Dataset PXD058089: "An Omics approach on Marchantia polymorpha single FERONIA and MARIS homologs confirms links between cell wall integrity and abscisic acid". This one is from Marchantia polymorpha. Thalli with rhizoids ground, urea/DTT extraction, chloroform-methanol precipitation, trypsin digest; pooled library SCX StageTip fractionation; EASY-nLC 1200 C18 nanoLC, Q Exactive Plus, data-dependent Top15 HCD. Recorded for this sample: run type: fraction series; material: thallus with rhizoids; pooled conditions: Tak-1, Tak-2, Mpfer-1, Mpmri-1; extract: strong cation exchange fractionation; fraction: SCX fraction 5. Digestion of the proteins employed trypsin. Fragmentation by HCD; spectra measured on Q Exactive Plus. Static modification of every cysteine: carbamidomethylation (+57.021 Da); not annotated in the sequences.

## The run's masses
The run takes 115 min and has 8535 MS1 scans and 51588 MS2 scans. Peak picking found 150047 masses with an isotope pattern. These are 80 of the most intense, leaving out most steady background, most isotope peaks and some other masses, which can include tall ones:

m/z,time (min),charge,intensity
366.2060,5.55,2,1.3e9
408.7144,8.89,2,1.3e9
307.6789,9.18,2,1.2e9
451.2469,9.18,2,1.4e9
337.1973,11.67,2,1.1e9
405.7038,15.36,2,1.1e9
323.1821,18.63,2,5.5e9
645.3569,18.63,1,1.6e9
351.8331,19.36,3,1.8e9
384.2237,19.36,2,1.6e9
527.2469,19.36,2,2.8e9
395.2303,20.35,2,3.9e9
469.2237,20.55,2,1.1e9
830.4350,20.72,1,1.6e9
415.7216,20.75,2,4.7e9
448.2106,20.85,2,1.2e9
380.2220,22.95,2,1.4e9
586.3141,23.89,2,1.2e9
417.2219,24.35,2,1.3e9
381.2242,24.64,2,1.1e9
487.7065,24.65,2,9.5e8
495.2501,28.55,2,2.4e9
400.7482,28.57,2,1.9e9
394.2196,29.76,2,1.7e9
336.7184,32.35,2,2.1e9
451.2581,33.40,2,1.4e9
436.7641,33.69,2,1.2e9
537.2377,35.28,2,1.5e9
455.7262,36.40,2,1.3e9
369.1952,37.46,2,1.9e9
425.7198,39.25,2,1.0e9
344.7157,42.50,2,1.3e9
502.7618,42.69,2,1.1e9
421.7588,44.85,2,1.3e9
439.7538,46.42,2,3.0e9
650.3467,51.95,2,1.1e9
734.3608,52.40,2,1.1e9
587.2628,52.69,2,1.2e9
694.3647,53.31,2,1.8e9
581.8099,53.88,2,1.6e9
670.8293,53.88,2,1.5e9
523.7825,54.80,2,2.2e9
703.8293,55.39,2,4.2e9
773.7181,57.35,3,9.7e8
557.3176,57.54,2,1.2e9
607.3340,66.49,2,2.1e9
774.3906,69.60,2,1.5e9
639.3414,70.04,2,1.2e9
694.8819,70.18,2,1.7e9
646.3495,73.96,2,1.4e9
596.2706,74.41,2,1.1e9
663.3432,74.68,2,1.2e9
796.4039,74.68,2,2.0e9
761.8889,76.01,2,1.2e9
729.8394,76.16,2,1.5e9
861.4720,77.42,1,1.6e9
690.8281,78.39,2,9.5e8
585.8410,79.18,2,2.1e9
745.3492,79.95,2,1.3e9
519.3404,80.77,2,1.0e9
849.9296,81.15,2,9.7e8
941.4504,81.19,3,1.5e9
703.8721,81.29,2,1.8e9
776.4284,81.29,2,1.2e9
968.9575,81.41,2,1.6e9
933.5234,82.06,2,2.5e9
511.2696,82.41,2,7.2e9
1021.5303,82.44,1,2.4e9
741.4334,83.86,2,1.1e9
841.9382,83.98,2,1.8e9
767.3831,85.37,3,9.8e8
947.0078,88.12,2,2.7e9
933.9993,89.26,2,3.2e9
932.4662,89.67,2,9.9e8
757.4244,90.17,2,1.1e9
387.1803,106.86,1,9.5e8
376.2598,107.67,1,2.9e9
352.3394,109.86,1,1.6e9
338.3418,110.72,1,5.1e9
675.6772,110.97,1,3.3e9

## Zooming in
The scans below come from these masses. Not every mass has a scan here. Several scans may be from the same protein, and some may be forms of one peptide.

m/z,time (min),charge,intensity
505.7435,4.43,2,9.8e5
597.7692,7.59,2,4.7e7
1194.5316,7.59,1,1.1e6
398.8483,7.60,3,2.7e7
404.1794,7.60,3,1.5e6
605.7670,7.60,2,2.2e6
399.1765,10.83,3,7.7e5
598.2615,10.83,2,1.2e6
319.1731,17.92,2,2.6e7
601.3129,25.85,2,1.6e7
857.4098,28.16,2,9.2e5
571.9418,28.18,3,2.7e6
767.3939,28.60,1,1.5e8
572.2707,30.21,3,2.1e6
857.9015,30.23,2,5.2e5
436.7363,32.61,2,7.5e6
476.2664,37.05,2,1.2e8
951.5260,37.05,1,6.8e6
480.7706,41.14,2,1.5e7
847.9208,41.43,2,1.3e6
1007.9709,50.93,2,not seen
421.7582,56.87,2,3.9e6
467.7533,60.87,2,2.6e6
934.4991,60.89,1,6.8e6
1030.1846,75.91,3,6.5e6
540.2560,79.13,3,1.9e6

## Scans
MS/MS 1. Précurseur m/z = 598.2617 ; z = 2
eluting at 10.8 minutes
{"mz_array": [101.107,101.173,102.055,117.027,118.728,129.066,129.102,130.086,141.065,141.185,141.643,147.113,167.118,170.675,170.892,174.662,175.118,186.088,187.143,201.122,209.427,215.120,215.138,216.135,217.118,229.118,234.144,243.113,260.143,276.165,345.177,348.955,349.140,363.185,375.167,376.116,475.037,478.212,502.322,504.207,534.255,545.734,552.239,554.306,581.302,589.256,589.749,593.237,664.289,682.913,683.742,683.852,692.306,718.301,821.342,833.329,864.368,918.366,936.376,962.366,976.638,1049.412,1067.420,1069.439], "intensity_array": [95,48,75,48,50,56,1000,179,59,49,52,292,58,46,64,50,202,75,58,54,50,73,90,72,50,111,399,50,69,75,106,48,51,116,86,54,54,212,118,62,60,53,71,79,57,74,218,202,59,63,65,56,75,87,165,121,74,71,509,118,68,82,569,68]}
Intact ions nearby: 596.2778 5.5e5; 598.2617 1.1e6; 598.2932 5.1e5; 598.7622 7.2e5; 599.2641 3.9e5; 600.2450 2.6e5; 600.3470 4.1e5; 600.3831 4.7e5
Interpretation: KMN[Deamidated]EVDDESK, confident, 99%
Annotation: 147.11 = y1, 234.14 = y2, 363.19 = y3, 478.21 = y4, 593.24 = y5, 692.31 = y6, 821.34 = y7, 936.38 = y8, 1067.42 = y9, 260.14 = b2, 375.17 = b3, 504.21 = b4, 718.30 = b6, 833.33 = b7, 962.37 = b8, 1049.41 = b9, 129.10 = y1-H2O, 130.09 = y1-NH3, 216.14 = y2-H2O, 217.12 = y2-NH3, 345.18 = y3-H2O, 918.37 = y8-H2O, 243.11 = b2-NH3, 101.11 = a1, 589.26 = p-H2O++, 589.75 = p-NH3++, 201.12 = EV-CO internal, 229.12 = EV internal, 376.12 = MN[Deamidated]E internal, 102.06 = immonium E

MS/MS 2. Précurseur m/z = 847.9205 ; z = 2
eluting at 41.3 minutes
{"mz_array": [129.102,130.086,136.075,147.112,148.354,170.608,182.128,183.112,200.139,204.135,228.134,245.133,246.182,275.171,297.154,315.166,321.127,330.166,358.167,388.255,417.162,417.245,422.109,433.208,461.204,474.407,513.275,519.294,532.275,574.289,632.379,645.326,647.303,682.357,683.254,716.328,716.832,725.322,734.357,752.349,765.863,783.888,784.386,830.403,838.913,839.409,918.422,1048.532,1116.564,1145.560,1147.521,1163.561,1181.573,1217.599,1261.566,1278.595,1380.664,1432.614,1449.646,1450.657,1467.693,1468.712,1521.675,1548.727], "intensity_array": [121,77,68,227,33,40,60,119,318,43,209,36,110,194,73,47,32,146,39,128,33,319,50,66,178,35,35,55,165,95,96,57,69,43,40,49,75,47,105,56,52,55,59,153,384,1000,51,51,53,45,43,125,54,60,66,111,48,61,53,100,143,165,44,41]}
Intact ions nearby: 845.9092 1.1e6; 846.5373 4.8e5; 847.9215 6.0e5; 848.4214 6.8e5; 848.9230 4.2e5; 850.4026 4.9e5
Interpretation: QVSYTVVRDDN[Deamidated]GNVK, confident, 99%
Annotation: 147.11 = y1, 246.18 = y2, 417.25 = y4, 532.28 = y5, 647.30 = y6, 918.42 = y8, 1116.56 = y10, 1217.60 = y11, 1380.66 = y12, 1467.69 = y13, 734.36 = y13++, 783.89 = y14++, 228.13 = b2, 315.17 = b3, 1048.53 = b9, 1163.56 = b10, 1278.60 = b11, 1449.65 = b13, 725.32 = b13++, 1548.73 = b14, 129.10 = y1-H2O, 130.09 = y1-NH3, 1450.66 = y13-NH3, 297.15 = b3-H2O, 461.20 = b4-NH3, 1145.56 = b10-H2O, 1261.57 = b11-NH3, 1432.61 = b13-NH3, 716.33 = b13-H2O++, 716.83 = b13-NH3++, 765.86 = b14-H2O++, 200.14 = a2, 838.91 = p-H2O++, 839.41 = p-NH3++, 136.08 = immonium Y, 784.39 = y14++ isotope

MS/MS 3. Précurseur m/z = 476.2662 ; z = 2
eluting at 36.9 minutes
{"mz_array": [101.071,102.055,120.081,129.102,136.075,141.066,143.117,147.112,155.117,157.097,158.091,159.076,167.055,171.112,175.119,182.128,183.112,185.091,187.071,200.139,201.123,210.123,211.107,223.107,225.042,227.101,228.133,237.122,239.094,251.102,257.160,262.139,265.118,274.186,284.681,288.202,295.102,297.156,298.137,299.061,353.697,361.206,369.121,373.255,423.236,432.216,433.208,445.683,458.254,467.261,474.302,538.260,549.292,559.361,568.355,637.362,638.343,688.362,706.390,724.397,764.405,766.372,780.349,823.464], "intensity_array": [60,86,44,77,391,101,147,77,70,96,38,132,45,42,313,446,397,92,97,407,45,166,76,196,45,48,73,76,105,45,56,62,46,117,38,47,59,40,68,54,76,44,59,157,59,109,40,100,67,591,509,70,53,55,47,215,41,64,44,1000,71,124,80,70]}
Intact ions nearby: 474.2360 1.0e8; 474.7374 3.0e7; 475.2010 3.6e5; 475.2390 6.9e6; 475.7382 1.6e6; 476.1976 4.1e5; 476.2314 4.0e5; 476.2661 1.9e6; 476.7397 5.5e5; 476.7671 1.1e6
Against scan 2, this peptide measures about 743.31 Da lighter. Recurring here: scan 2's b2. Moved by the same mass: that scan's y8 to 175.12 (y1 here), y10 to 373.26 (y3 here), y11 to 474.30 (y4 here), y12 to 637.36 (y5 here), y13 to 724.40 (y6 here).
Interpretation: QVSYTVVR, confident, 99%
Annotation: 175.12 = y1, 274.19 = y2, 373.26 = y3, 474.30 = y4, 637.36 = y5, 724.40 = y6, 823.46 = y7, 228.13 = b2, 158.09 = y1-NH3, 257.16 = y2-NH3, 706.39 = y6-H2O, 353.70 = y6-H2O++, 210.12 = b2-H2O, 211.11 = b2-NH3, 297.16 = b3-H2O, 298.14 = b3-NH3, 101.07 = a1, 200.14 = a2, 467.26 = p-H2O++, 183.11 = TV-H2O internal, 201.12 = TV internal, 223.11 = SY-CO internal, 237.12 = YT-CO internal, 251.10 = SY internal, 265.12 = YT internal, 136.08 = immonium Y

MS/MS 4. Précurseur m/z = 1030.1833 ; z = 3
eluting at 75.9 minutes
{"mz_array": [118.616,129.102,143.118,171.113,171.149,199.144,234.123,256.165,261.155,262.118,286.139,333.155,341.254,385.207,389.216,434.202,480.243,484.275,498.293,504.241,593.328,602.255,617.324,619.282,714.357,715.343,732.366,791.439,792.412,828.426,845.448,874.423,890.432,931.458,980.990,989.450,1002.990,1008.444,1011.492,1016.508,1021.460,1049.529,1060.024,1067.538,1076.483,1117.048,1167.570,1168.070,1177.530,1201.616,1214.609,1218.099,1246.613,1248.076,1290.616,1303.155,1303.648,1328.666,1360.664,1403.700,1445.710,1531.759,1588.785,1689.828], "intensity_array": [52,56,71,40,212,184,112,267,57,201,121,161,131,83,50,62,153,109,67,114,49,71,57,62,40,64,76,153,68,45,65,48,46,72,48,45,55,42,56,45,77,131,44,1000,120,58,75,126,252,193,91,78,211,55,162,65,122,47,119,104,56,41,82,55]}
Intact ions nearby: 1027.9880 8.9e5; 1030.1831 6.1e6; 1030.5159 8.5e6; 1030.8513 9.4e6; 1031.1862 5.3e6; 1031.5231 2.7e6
Interpretation: VVGIDLGTTNSAVAAM[Oxidation]EGGKPTIVTNSEGQR, fairly confident, 90%
Annotation: 890.43 = y8, 1201.62 = y11, 931.46 = y18++, 980.99 = y19++, 1016.51 = y20++, 1060.02 = y21++, 1117.05 = y22++, 1167.57 = y23++, 1218.10 = y24++, 1246.61 = y25++, 1303.16 = y26++, 1360.66 = y27++, 1445.71 = y29++, 199.14 = b2, 256.17 = b3, 484.28 = b5, 1214.61 = y25-CH4SO++, 1328.67 = y27-CH4SO++, 171.15 = a2, 286.14 = GID internal, 385.21 = VGID internal, 1168.07 = y23++ isotope, 1303.65 = y26++ isotope

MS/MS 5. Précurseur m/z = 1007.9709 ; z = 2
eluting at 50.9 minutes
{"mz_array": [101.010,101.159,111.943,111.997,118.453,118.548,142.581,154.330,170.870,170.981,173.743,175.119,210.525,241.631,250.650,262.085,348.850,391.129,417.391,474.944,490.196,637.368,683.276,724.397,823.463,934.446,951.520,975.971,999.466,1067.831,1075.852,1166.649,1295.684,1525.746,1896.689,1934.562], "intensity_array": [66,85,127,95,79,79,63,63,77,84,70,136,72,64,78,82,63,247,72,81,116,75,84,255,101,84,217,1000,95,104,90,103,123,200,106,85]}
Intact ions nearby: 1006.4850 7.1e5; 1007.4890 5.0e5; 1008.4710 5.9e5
Compared with scan 3, this peptide measures about 1063.41 Da heavier. Recurring here: scan 3's y1, y5, y6 and y7.
Interpretation: M[Oxidation]NEVDDESKQVSYTVVR, confident, 99%
Annotation: 175.12 = y1, 637.37 = y5, 724.40 = y6, 823.46 = y7, 951.52 = y8, 1166.65 = y10, 1295.68 = y11, 1525.75 = y13, 934.45 = y16++, 262.09 = b2, 391.13 = b3, 490.20 = b4, 975.97 = p-CH4SO++, 999.47 = p-NH3++

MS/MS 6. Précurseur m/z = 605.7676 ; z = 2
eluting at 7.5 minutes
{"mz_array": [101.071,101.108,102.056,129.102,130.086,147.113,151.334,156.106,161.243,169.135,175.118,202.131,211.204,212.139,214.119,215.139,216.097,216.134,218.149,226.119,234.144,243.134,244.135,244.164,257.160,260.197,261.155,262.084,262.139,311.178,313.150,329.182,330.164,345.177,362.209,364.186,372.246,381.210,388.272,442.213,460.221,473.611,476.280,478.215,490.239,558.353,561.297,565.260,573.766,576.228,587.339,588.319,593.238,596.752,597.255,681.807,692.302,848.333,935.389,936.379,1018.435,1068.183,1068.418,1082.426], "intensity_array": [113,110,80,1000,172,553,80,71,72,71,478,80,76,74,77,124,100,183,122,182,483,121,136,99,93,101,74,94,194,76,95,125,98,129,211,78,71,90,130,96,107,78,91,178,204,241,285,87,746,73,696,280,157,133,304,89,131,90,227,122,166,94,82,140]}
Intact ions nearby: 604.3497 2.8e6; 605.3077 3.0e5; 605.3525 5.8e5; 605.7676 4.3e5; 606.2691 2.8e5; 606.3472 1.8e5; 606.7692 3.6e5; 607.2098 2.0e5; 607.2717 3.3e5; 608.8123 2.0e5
Against scan 1, this peptide measures about 15.01 Da heavier. Shared peaks include scan 1's y1, y2, y4, y5 and y6. Moved by the same mass: that scan's b7 to 848.33, y9 to 1082.43.
Interpretation: KM[Oxidation]NEVDDESK, confident, 99%
Annotation: 147.11 = y1, 234.14 = y2, 478.22 = y4, 593.24 = y5, 692.30 = y6, 935.39 = y8, 1082.43 = y9, 848.33 = b7, 129.10 = y1-H2O, 130.09 = y1-NH3, 216.13 = y2-H2O, 345.18 = y3-H2O, 212.14 = b2-CH4SO, 101.11 = a1, 573.77 = p-CH4SO++, 596.75 = p-H2O++, 597.26 = p-NH3++, 102.06 = immonium E

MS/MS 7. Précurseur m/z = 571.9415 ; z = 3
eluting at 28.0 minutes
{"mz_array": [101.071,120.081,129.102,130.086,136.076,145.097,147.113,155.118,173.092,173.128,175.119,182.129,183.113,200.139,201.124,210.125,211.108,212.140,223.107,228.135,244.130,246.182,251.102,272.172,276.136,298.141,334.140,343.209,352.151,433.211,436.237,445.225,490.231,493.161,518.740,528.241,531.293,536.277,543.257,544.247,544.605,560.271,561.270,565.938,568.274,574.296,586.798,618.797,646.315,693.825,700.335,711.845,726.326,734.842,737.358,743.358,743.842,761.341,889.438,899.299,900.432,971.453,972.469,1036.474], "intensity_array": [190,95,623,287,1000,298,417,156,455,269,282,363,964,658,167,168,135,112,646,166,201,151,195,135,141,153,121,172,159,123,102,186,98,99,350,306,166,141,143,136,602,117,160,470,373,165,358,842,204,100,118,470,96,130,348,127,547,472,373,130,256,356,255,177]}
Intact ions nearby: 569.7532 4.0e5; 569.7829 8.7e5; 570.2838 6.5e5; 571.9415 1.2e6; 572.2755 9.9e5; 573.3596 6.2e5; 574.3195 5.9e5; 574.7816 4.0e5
Interpretation: QVSYTVM[Oxidation]KDDNGNVK, confident, 99%
Annotation: 147.11 = y1, 246.18 = y2, 531.29 = y5, 646.32 = y6, 761.34 = y7, 889.44 = y8, 445.23 = y8++, 1036.47 = y9, 518.74 = y9++, 568.27 = y10++, 618.80 = y11++, 700.34 = y12++, 743.84 = y13++, 228.14 = b2, 129.10 = y1-H2O, 130.09 = y1-NH3, 972.47 = y9-CH4SO, 536.28 = y10-CH4SO++, 586.80 = y11-CH4SO++, 711.85 = y13-CH4SO++, 734.84 = y13-H2O++, 210.13 = b2-H2O, 211.11 = b2-NH3, 298.14 = b3-NH3, 561.27 = b5-H2O, 101.07 = a1, 200.14 = a2, 565.94 = p-H2O+++, 173.13 = TV-CO internal, 183.11 = TV-H2O internal, 201.12 = TV internal, 223.11 = SY-CO internal, 244.13 = KD internal, 251.10 = SY internal, 276.14 = M[Oxidation]K internal, 334.14 = SYT-H2O internal, 352.15 = SYT internal, 490.23 = VM[Oxidation]KD internal, 136.08 = immonium Y

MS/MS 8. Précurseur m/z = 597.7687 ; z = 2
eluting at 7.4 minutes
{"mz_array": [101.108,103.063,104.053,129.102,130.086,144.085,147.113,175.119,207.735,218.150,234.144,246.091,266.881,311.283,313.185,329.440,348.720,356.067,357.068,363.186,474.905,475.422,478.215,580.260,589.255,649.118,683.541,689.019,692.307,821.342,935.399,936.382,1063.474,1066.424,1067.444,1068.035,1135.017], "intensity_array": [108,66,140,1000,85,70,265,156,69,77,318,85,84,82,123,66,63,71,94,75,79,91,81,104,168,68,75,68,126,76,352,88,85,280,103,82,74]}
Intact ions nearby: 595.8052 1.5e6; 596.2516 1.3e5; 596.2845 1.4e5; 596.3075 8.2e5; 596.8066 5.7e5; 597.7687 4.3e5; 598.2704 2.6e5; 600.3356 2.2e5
Compared with scan 1, the neutral mass is about 0.99 Da lighter. Shared peaks include scan 1's y1, y2, y3, y4, y6 and y7. Moved by the same mass: that scan's y8 to 935.40, y9 to 1066.42.
Interpretation: KMNEVDDESK, confident, 99%
Annotation: 147.11 = y1, 234.14 = y2, 363.19 = y3, 478.22 = y4, 692.31 = y6, 821.34 = y7, 935.40 = y8, 1066.42 = y9, 129.10 = y1-H2O, 130.09 = y1-NH3, 101.11 = a1, 589.26 = p-NH3++, 246.09 = MN internal, 104.05 = immonium M

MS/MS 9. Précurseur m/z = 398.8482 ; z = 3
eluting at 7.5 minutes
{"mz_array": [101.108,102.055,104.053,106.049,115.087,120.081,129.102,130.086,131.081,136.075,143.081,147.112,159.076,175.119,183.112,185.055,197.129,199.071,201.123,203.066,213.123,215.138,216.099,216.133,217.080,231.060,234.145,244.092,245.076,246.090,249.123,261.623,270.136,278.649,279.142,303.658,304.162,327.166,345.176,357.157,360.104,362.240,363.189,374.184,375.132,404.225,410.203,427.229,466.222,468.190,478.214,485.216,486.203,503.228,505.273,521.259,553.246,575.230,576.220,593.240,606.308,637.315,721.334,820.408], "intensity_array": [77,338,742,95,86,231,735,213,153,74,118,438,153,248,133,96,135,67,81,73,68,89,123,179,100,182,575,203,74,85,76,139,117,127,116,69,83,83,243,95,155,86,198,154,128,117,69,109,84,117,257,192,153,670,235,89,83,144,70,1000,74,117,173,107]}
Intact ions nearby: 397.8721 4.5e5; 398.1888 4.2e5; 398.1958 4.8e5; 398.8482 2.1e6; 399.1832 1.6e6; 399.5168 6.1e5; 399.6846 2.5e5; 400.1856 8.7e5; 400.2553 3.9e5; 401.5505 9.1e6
Same neutral mass as scan 8, in a different charge state and at about the same time. Shared peaks include that scan's y1, y2, y3 and y4.
Interpretation: KMNEVDDESK, confident, 99%
Annotation: 147.11 = y1, 234.15 = y2, 363.19 = y3, 478.21 = y4, 593.24 = y5, 374.18 = b3, 503.23 = b4, 129.10 = y1-H2O, 130.09 = y1-NH3, 216.13 = y2-H2O, 345.18 = y3-H2O, 575.23 = y5-H2O, 576.22 = y5-NH3, 357.16 = b3-NH3, 485.22 = b4-H2O, 486.20 = b4-NH3, 101.11 = a1, 199.07 = ES-H2O internal, 203.07 = DD-CO internal, 216.10 = NE-CO internal, 217.08 = ES internal, 231.06 = DD internal, 244.09 = NE internal, 245.08 = DE internal, 246.09 = MN internal, 360.10 = DDE internal, 375.13 = MNE internal, 102.06 = immonium E, 104.05 = immonium M

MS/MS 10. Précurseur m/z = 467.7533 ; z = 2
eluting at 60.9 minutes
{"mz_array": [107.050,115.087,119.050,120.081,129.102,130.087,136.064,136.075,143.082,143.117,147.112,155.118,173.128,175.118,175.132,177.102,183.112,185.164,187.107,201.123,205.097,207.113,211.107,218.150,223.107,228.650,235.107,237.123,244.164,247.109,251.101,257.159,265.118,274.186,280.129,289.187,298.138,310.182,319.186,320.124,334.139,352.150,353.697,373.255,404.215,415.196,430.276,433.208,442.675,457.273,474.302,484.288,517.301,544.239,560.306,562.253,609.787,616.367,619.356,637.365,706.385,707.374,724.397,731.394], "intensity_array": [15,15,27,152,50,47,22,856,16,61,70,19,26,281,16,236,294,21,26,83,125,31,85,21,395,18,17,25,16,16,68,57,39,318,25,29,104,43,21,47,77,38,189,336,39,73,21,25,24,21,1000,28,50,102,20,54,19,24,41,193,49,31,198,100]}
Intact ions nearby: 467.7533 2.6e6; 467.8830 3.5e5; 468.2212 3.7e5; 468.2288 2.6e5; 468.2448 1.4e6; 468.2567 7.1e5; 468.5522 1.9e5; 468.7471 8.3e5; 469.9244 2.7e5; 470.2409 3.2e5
Compared with scan 3, the neutral mass is about 17.03 Da lighter. The peaks in common include that scan's y1, y2, y3, y4, y5 and y6. Shifted by that mass: scan 3's b2 to 211.11.
Interpretation: [Gln->pyro-Glu]-QVSYTVVR, confident, 99%
Annotation: 175.12 = y1, 274.19 = y2, 373.26 = y3, 474.30 = y4, 637.37 = y5, 319.19 = y5++, 724.40 = y6, 211.11 = b2, 298.14 = b3, 562.25 = b5, 257.16 = y2-NH3, 457.27 = y4-NH3, 228.65 = y4-H2O++, 619.36 = y5-H2O, 310.18 = y5-H2O++, 706.39 = y6-H2O, 707.37 = y6-NH3, 353.70 = y6-H2O++, 280.13 = b3-H2O, 544.24 = b5-H2O, 183.11 = a2, 173.13 = TV-CO internal, 187.11 = VS internal, 201.12 = TV internal, 223.11 = SY-CO internal, 237.12 = YT-CO internal, 247.11 = YT-H2O internal, 251.10 = SY internal, 265.12 = YT internal, 334.14 = SYT-H2O internal, 352.15 = SYT internal, 136.08 = immonium Y
Likely also present: GFDVIDAAK, charge 2, m/z 468.25; its peaks: 147.11 = y1, 205.10 = b2, 218.15 = y2, 289.19 = y3, 320.12 = b3, 404.22 = y4, 616.37 = y6, 731.39 = y7

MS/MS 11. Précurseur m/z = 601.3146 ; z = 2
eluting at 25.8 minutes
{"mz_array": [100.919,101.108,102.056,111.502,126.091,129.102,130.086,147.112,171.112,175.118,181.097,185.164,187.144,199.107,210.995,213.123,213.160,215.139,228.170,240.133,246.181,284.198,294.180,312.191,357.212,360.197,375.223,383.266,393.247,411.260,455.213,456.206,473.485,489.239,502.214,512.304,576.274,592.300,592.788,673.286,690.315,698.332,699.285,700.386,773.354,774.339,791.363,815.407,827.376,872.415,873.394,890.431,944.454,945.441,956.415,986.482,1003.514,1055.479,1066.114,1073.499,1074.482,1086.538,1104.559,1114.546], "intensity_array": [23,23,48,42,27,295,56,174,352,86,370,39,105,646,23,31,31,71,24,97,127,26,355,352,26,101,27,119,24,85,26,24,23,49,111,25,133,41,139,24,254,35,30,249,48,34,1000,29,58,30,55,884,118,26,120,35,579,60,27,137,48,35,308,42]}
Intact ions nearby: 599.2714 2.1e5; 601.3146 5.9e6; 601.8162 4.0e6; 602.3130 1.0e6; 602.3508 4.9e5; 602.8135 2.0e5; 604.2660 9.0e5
Interpretation: PTIVTNSEGQR, confident, 99%
Annotation: 175.12 = y1, 360.20 = y3, 489.24 = y4, 576.27 = y5, 690.32 = y6, 791.36 = y7, 890.43 = y8, 1003.51 = y9, 1104.56 = y10, 199.11 = b2, 312.19 = b3, 411.26 = b4, 512.30 = b5, 673.29 = y6-NH3, 773.35 = y7-H2O, 774.34 = y7-NH3, 872.42 = y8-H2O, 986.48 = y9-NH3, 181.10 = b2-H2O, 294.18 = b3-H2O, 393.25 = b4-H2O, 171.11 = a2, 284.20 = a3, 383.27 = a4, 592.30 = p-H2O++, 185.16 = IV-CO internal, 187.14 = TI-CO internal, 213.16 = IV internal, 215.14 = TI internal, 102.06 = immonium E

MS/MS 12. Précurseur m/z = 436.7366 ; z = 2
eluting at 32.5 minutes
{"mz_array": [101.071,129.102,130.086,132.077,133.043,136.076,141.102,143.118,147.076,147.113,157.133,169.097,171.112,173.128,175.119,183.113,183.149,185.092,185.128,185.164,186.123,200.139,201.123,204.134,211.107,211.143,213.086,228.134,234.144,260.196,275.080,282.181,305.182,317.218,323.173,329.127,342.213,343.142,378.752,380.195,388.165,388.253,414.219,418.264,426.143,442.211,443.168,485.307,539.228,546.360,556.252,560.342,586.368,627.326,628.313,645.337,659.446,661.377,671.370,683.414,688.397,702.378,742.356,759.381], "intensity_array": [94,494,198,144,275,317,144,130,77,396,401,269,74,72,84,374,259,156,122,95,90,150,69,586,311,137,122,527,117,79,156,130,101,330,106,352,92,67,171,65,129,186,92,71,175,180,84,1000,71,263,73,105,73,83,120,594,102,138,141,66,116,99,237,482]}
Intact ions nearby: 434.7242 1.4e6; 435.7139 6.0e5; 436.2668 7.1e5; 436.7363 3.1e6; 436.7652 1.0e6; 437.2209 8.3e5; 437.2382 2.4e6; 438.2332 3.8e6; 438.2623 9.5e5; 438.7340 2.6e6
Interpretation: LNCPAIGK, confident, 99%
Annotation: 147.11 = y1, 204.13 = y2, 317.22 = y3, 388.25 = y4, 485.31 = y5, 645.34 = y6, 323.17 = y6++, 759.38 = y7, 380.20 = y7++, 228.13 = b2, 388.17 = b3, 556.25 = b5, 129.10 = y1-H2O, 130.09 = y1-NH3, 186.12 = y2-H2O, 628.31 = y6-NH3, 742.36 = y7-NH3, 211.11 = b2-NH3, 539.23 = b5-NH3, 200.14 = a2, 141.10 = PA-CO internal, 143.12 = IG-CO internal, 157.13 = AI-CO internal, 169.10 = PA internal, 171.11 = IG internal, 185.13 = AI internal, 275.08 = NC internal, 282.18 = PAI internal, 329.13 = CPA internal, 442.21 = CPAI internal, 443.17 = NCPA internal, 133.04 = immonium C(cam)

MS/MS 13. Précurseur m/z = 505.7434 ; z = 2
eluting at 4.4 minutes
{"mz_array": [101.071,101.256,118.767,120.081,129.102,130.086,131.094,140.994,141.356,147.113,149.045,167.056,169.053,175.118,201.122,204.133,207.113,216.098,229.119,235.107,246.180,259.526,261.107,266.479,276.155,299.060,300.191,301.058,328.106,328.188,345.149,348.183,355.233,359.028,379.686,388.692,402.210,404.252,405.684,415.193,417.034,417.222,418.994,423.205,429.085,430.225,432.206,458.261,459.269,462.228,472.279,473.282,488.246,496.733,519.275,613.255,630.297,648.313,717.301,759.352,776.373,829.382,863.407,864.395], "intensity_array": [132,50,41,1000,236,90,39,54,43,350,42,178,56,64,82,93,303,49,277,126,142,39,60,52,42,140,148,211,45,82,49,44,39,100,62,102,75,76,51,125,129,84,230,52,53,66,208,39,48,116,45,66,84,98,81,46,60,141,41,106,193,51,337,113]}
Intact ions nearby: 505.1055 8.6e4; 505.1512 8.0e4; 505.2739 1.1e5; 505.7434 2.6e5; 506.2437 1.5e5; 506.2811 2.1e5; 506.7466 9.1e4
Interpretation: FSQEDKEK, confident, 99%
Annotation: 147.11 = y1, 276.16 = y2, 404.25 = y3, 519.28 = y4, 648.31 = y5, 776.37 = y6, 388.69 = y6++, 863.41 = y7, 432.21 = y7++, 235.11 = b2, 129.10 = y1-H2O, 130.09 = y1-NH3, 759.35 = y6-NH3, 379.69 = y6-H2O++, 423.21 = y7-H2O++, 207.11 = a2, 496.73 = p-H2O++, 216.10 = SQ internal, 101.07 = immonium Q, 120.08 = immonium F

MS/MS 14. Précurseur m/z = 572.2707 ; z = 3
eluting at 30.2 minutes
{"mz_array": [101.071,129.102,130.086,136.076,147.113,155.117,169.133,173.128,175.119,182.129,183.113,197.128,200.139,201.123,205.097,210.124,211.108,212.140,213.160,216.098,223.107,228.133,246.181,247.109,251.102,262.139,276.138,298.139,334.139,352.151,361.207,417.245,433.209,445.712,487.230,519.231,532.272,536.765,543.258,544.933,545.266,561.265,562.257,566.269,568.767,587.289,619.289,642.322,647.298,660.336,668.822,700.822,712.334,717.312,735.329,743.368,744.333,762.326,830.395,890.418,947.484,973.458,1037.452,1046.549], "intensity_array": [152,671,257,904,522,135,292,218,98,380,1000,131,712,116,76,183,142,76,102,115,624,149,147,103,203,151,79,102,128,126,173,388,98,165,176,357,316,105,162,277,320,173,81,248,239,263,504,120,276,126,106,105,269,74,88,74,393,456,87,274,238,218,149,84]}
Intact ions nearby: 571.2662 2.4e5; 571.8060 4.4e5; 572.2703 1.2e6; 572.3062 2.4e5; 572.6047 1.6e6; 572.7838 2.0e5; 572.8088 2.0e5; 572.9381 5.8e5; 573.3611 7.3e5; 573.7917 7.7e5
Against scan 7, this peptide measures about 0.99 Da heavier. Recurring here: that scan's b2, y1 and y2. Shifted by that mass, divided by the ion's charge: that scan's y5 to 532.27, y6 to 647.30, y7 to 762.33, y8 to 890.42, y8++ to 445.71.
Interpretation: QVSYTVM[Oxidation]KDDN[Deamidated]GNVK, fairly confident, 95%
Annotation: 147.11 = y1, 246.18 = y2, 417.25 = y4, 532.27 = y5, 647.30 = y6, 762.33 = y7, 890.42 = y8, 445.71 = y8++, 1037.45 = y9, 519.23 = y9++, 568.77 = y10++, 619.29 = y11++, 700.82 = y12++, 744.33 = y13++, 228.13 = b2, 129.10 = y1-H2O, 130.09 = y1-NH3, 973.46 = y9-CH4SO, 487.23 = y9-CH4SO++, 536.77 = y10-CH4SO++, 587.29 = y11-CH4SO++, 668.82 = y12-CH4SO++, 712.33 = y13-CH4SO++, 735.33 = y13-H2O++, 210.12 = b2-H2O, 211.11 = b2-NH3, 298.14 = b3-NH3, 561.27 = b5-H2O, 562.26 = b5-NH3, 660.34 = b6-H2O, 101.07 = a1, 200.14 = a2, 566.27 = p-H2O+++, 173.13 = TV-CO internal, 183.11 = TV-H2O internal, 201.12 = TV internal, 223.11 = SY-CO internal, 247.11 = VM[Oxidation] internal, 251.10 = SY internal, 276.14 = M[Oxidation]K internal, 334.14 = SYT-H2O internal, 352.15 = SYT internal, 136.08 = immonium Y

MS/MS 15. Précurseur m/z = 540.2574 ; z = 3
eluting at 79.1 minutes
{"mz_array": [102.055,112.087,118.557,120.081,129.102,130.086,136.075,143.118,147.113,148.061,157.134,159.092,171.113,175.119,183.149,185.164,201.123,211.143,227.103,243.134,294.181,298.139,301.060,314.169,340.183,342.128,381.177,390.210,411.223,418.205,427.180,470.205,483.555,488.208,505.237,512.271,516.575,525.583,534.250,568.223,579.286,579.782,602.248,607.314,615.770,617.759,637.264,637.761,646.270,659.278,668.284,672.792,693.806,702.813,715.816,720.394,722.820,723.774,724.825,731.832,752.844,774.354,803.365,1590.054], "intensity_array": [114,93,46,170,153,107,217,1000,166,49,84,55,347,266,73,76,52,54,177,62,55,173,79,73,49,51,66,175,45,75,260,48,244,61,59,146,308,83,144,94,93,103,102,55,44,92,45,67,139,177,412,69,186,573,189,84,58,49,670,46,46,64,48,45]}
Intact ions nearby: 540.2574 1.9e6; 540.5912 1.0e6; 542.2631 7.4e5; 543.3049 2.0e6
Interpretation: AVITVPAYFNDSQR with a calcium ion in place of two protons (+37.947 Da); the site is not settled, fairly confident, 90%
Annotation: 175.12 = y1, 390.21 = y3, 568.22 = y9++, 617.76 = y10++, 668.28 = y11++, 724.83 = y12++, 483.56 = y12+++, 774.35 = y13++, 516.58 = y13+++, 171.11 = b2, 659.28 = y11-H2O++, 715.82 = y12-H2O++, 143.12 = a2, 534.25 = p-H2O+++, 201.12 = TV internal, 112.09 = immonium R-NH3, 120.08 = immonium F, 136.08 = immonium Y

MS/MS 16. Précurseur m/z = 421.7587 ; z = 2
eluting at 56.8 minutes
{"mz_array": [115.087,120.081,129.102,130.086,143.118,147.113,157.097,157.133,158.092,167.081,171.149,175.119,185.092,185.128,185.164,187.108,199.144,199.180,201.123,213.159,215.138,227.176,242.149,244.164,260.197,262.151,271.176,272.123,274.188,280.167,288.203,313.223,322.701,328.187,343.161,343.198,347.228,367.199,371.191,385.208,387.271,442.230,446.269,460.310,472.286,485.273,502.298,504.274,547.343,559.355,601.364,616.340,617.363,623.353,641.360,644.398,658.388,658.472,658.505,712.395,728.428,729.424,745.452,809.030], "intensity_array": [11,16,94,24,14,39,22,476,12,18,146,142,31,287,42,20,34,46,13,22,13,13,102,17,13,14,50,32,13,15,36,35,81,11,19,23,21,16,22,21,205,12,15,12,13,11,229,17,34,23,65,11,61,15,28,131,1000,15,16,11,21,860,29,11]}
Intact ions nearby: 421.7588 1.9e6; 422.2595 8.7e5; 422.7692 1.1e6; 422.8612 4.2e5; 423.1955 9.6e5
Interpretation: IAGVDVLR, confident, 99%
Annotation: 175.12 = y1, 288.20 = y2, 387.27 = y3, 502.30 = y4, 601.36 = y5, 658.39 = y6, 729.42 = y7, 185.13 = b2, 242.15 = b3, 158.09 = y1-NH3, 271.18 = y2-NH3, 485.27 = y4-NH3, 641.36 = y6-NH3, 712.40 = y7-NH3, 157.13 = a2, 129.10 = GV-CO internal, 157.10 = GV internal, 185.16 = VL-CO internal, 213.16 = VL internal, 272.12 = GVD internal, 328.19 = DVL internal, 343.16 = AGVD internal, 371.19 = GVDV internal
Likely also present: VVPSLSLK, charge 2, m/z 421.77; its peaks: 147.11 = y1, 199.14 = b2, 260.20 = y2, 347.23 = y3, 460.31 = y4, 547.34 = y5, 644.40 = y6

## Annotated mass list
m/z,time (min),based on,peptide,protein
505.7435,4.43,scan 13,FSQEDKEK,a variant or close relative of Uncharacterized protein (A0A176WKT2)
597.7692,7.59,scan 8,KMNEVDDESK,Uncharacterized protein (A0A176WKT2)
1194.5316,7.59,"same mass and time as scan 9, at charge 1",KMNEVDDESK,Uncharacterized protein (A0A176WKT2)
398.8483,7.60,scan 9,KMNEVDDESK,Uncharacterized protein (A0A176WKT2)
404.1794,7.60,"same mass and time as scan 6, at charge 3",KM[Oxidation]NEVDDESK,Uncharacterized protein (A0A176WKT2)
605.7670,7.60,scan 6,KM[Oxidation]NEVDDESK,Uncharacterized protein (A0A176WKT2)
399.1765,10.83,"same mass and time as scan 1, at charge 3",KMN[Deamidated]EVDDESK,Uncharacterized protein (A0A176WKT2)
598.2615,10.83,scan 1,KMN[Deamidated]EVDDESK,Uncharacterized protein (A0A176WKT2)
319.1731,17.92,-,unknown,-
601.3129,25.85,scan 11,PTIVTNSEGQR,Uncharacterized protein (A0A176WKT2)
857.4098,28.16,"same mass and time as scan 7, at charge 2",QVSYTVM[Oxidation]KDDNGNVK,a variant or close relative of Uncharacterized protein (A0A176WKT2)
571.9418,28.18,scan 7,QVSYTVM[Oxidation]KDDNGNVK,a variant or close relative of Uncharacterized protein (A0A176WKT2)
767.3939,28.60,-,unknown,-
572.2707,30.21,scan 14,QVSYTVM[Oxidation]KDDN[Deamidated]GNVK,a variant or close relative of Uncharacterized protein (A0A176WKT2)
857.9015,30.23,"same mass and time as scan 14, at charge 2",QVSYTVM[Oxidation]KDDN[Deamidated]GNVK,a variant or close relative of Uncharacterized protein (A0A176WKT2)
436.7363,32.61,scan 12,LNCPAIGK,a variant or close relative of Uncharacterized protein (A0A176WKT2)
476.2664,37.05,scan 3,QVSYTVVR,Uncharacterized protein (A0A176WKT2)
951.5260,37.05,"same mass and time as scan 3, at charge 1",QVSYTVVR,Uncharacterized protein (A0A176WKT2)
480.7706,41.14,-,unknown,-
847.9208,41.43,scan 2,QVSYTVVRDDN[Deamidated]GNVK,Uncharacterized protein (A0A176WKT2)
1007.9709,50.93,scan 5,M[Oxidation]NEVDDESKQVSYTVVR,Uncharacterized protein (A0A176WKT2)
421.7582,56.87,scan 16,IAGVDVLR,a variant or close relative of Uncharacterized protein (A0A176WKT2)
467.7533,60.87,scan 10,[Gln->pyro-Glu]-QVSYTVVR,Uncharacterized protein (A0A176WKT2)
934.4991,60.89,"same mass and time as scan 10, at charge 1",[Gln->pyro-Glu]-QVSYTVVR,Uncharacterized protein (A0A176WKT2)
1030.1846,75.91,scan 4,VVGIDLGTTNSAVAAM[Oxidation]EGGKPTIVTNSEGQR,Uncharacterized protein (A0A176WKT2)
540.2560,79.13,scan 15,"AVITVPAYFNDSQR and a calcium ion in place of two protons (+37.947 Da), position not fixed by the fragments",Uncharacterized protein (A0A176WKT2)

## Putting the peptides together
- Scans 1, 2, 3, 4, 5, 6, 7, 8, 9, 10, 11, 12, 13, 14, 15 and 16: 11 peptides of Uncharacterized protein (AXG93_1409s1230, A0A176WKT2) or of its close relatives.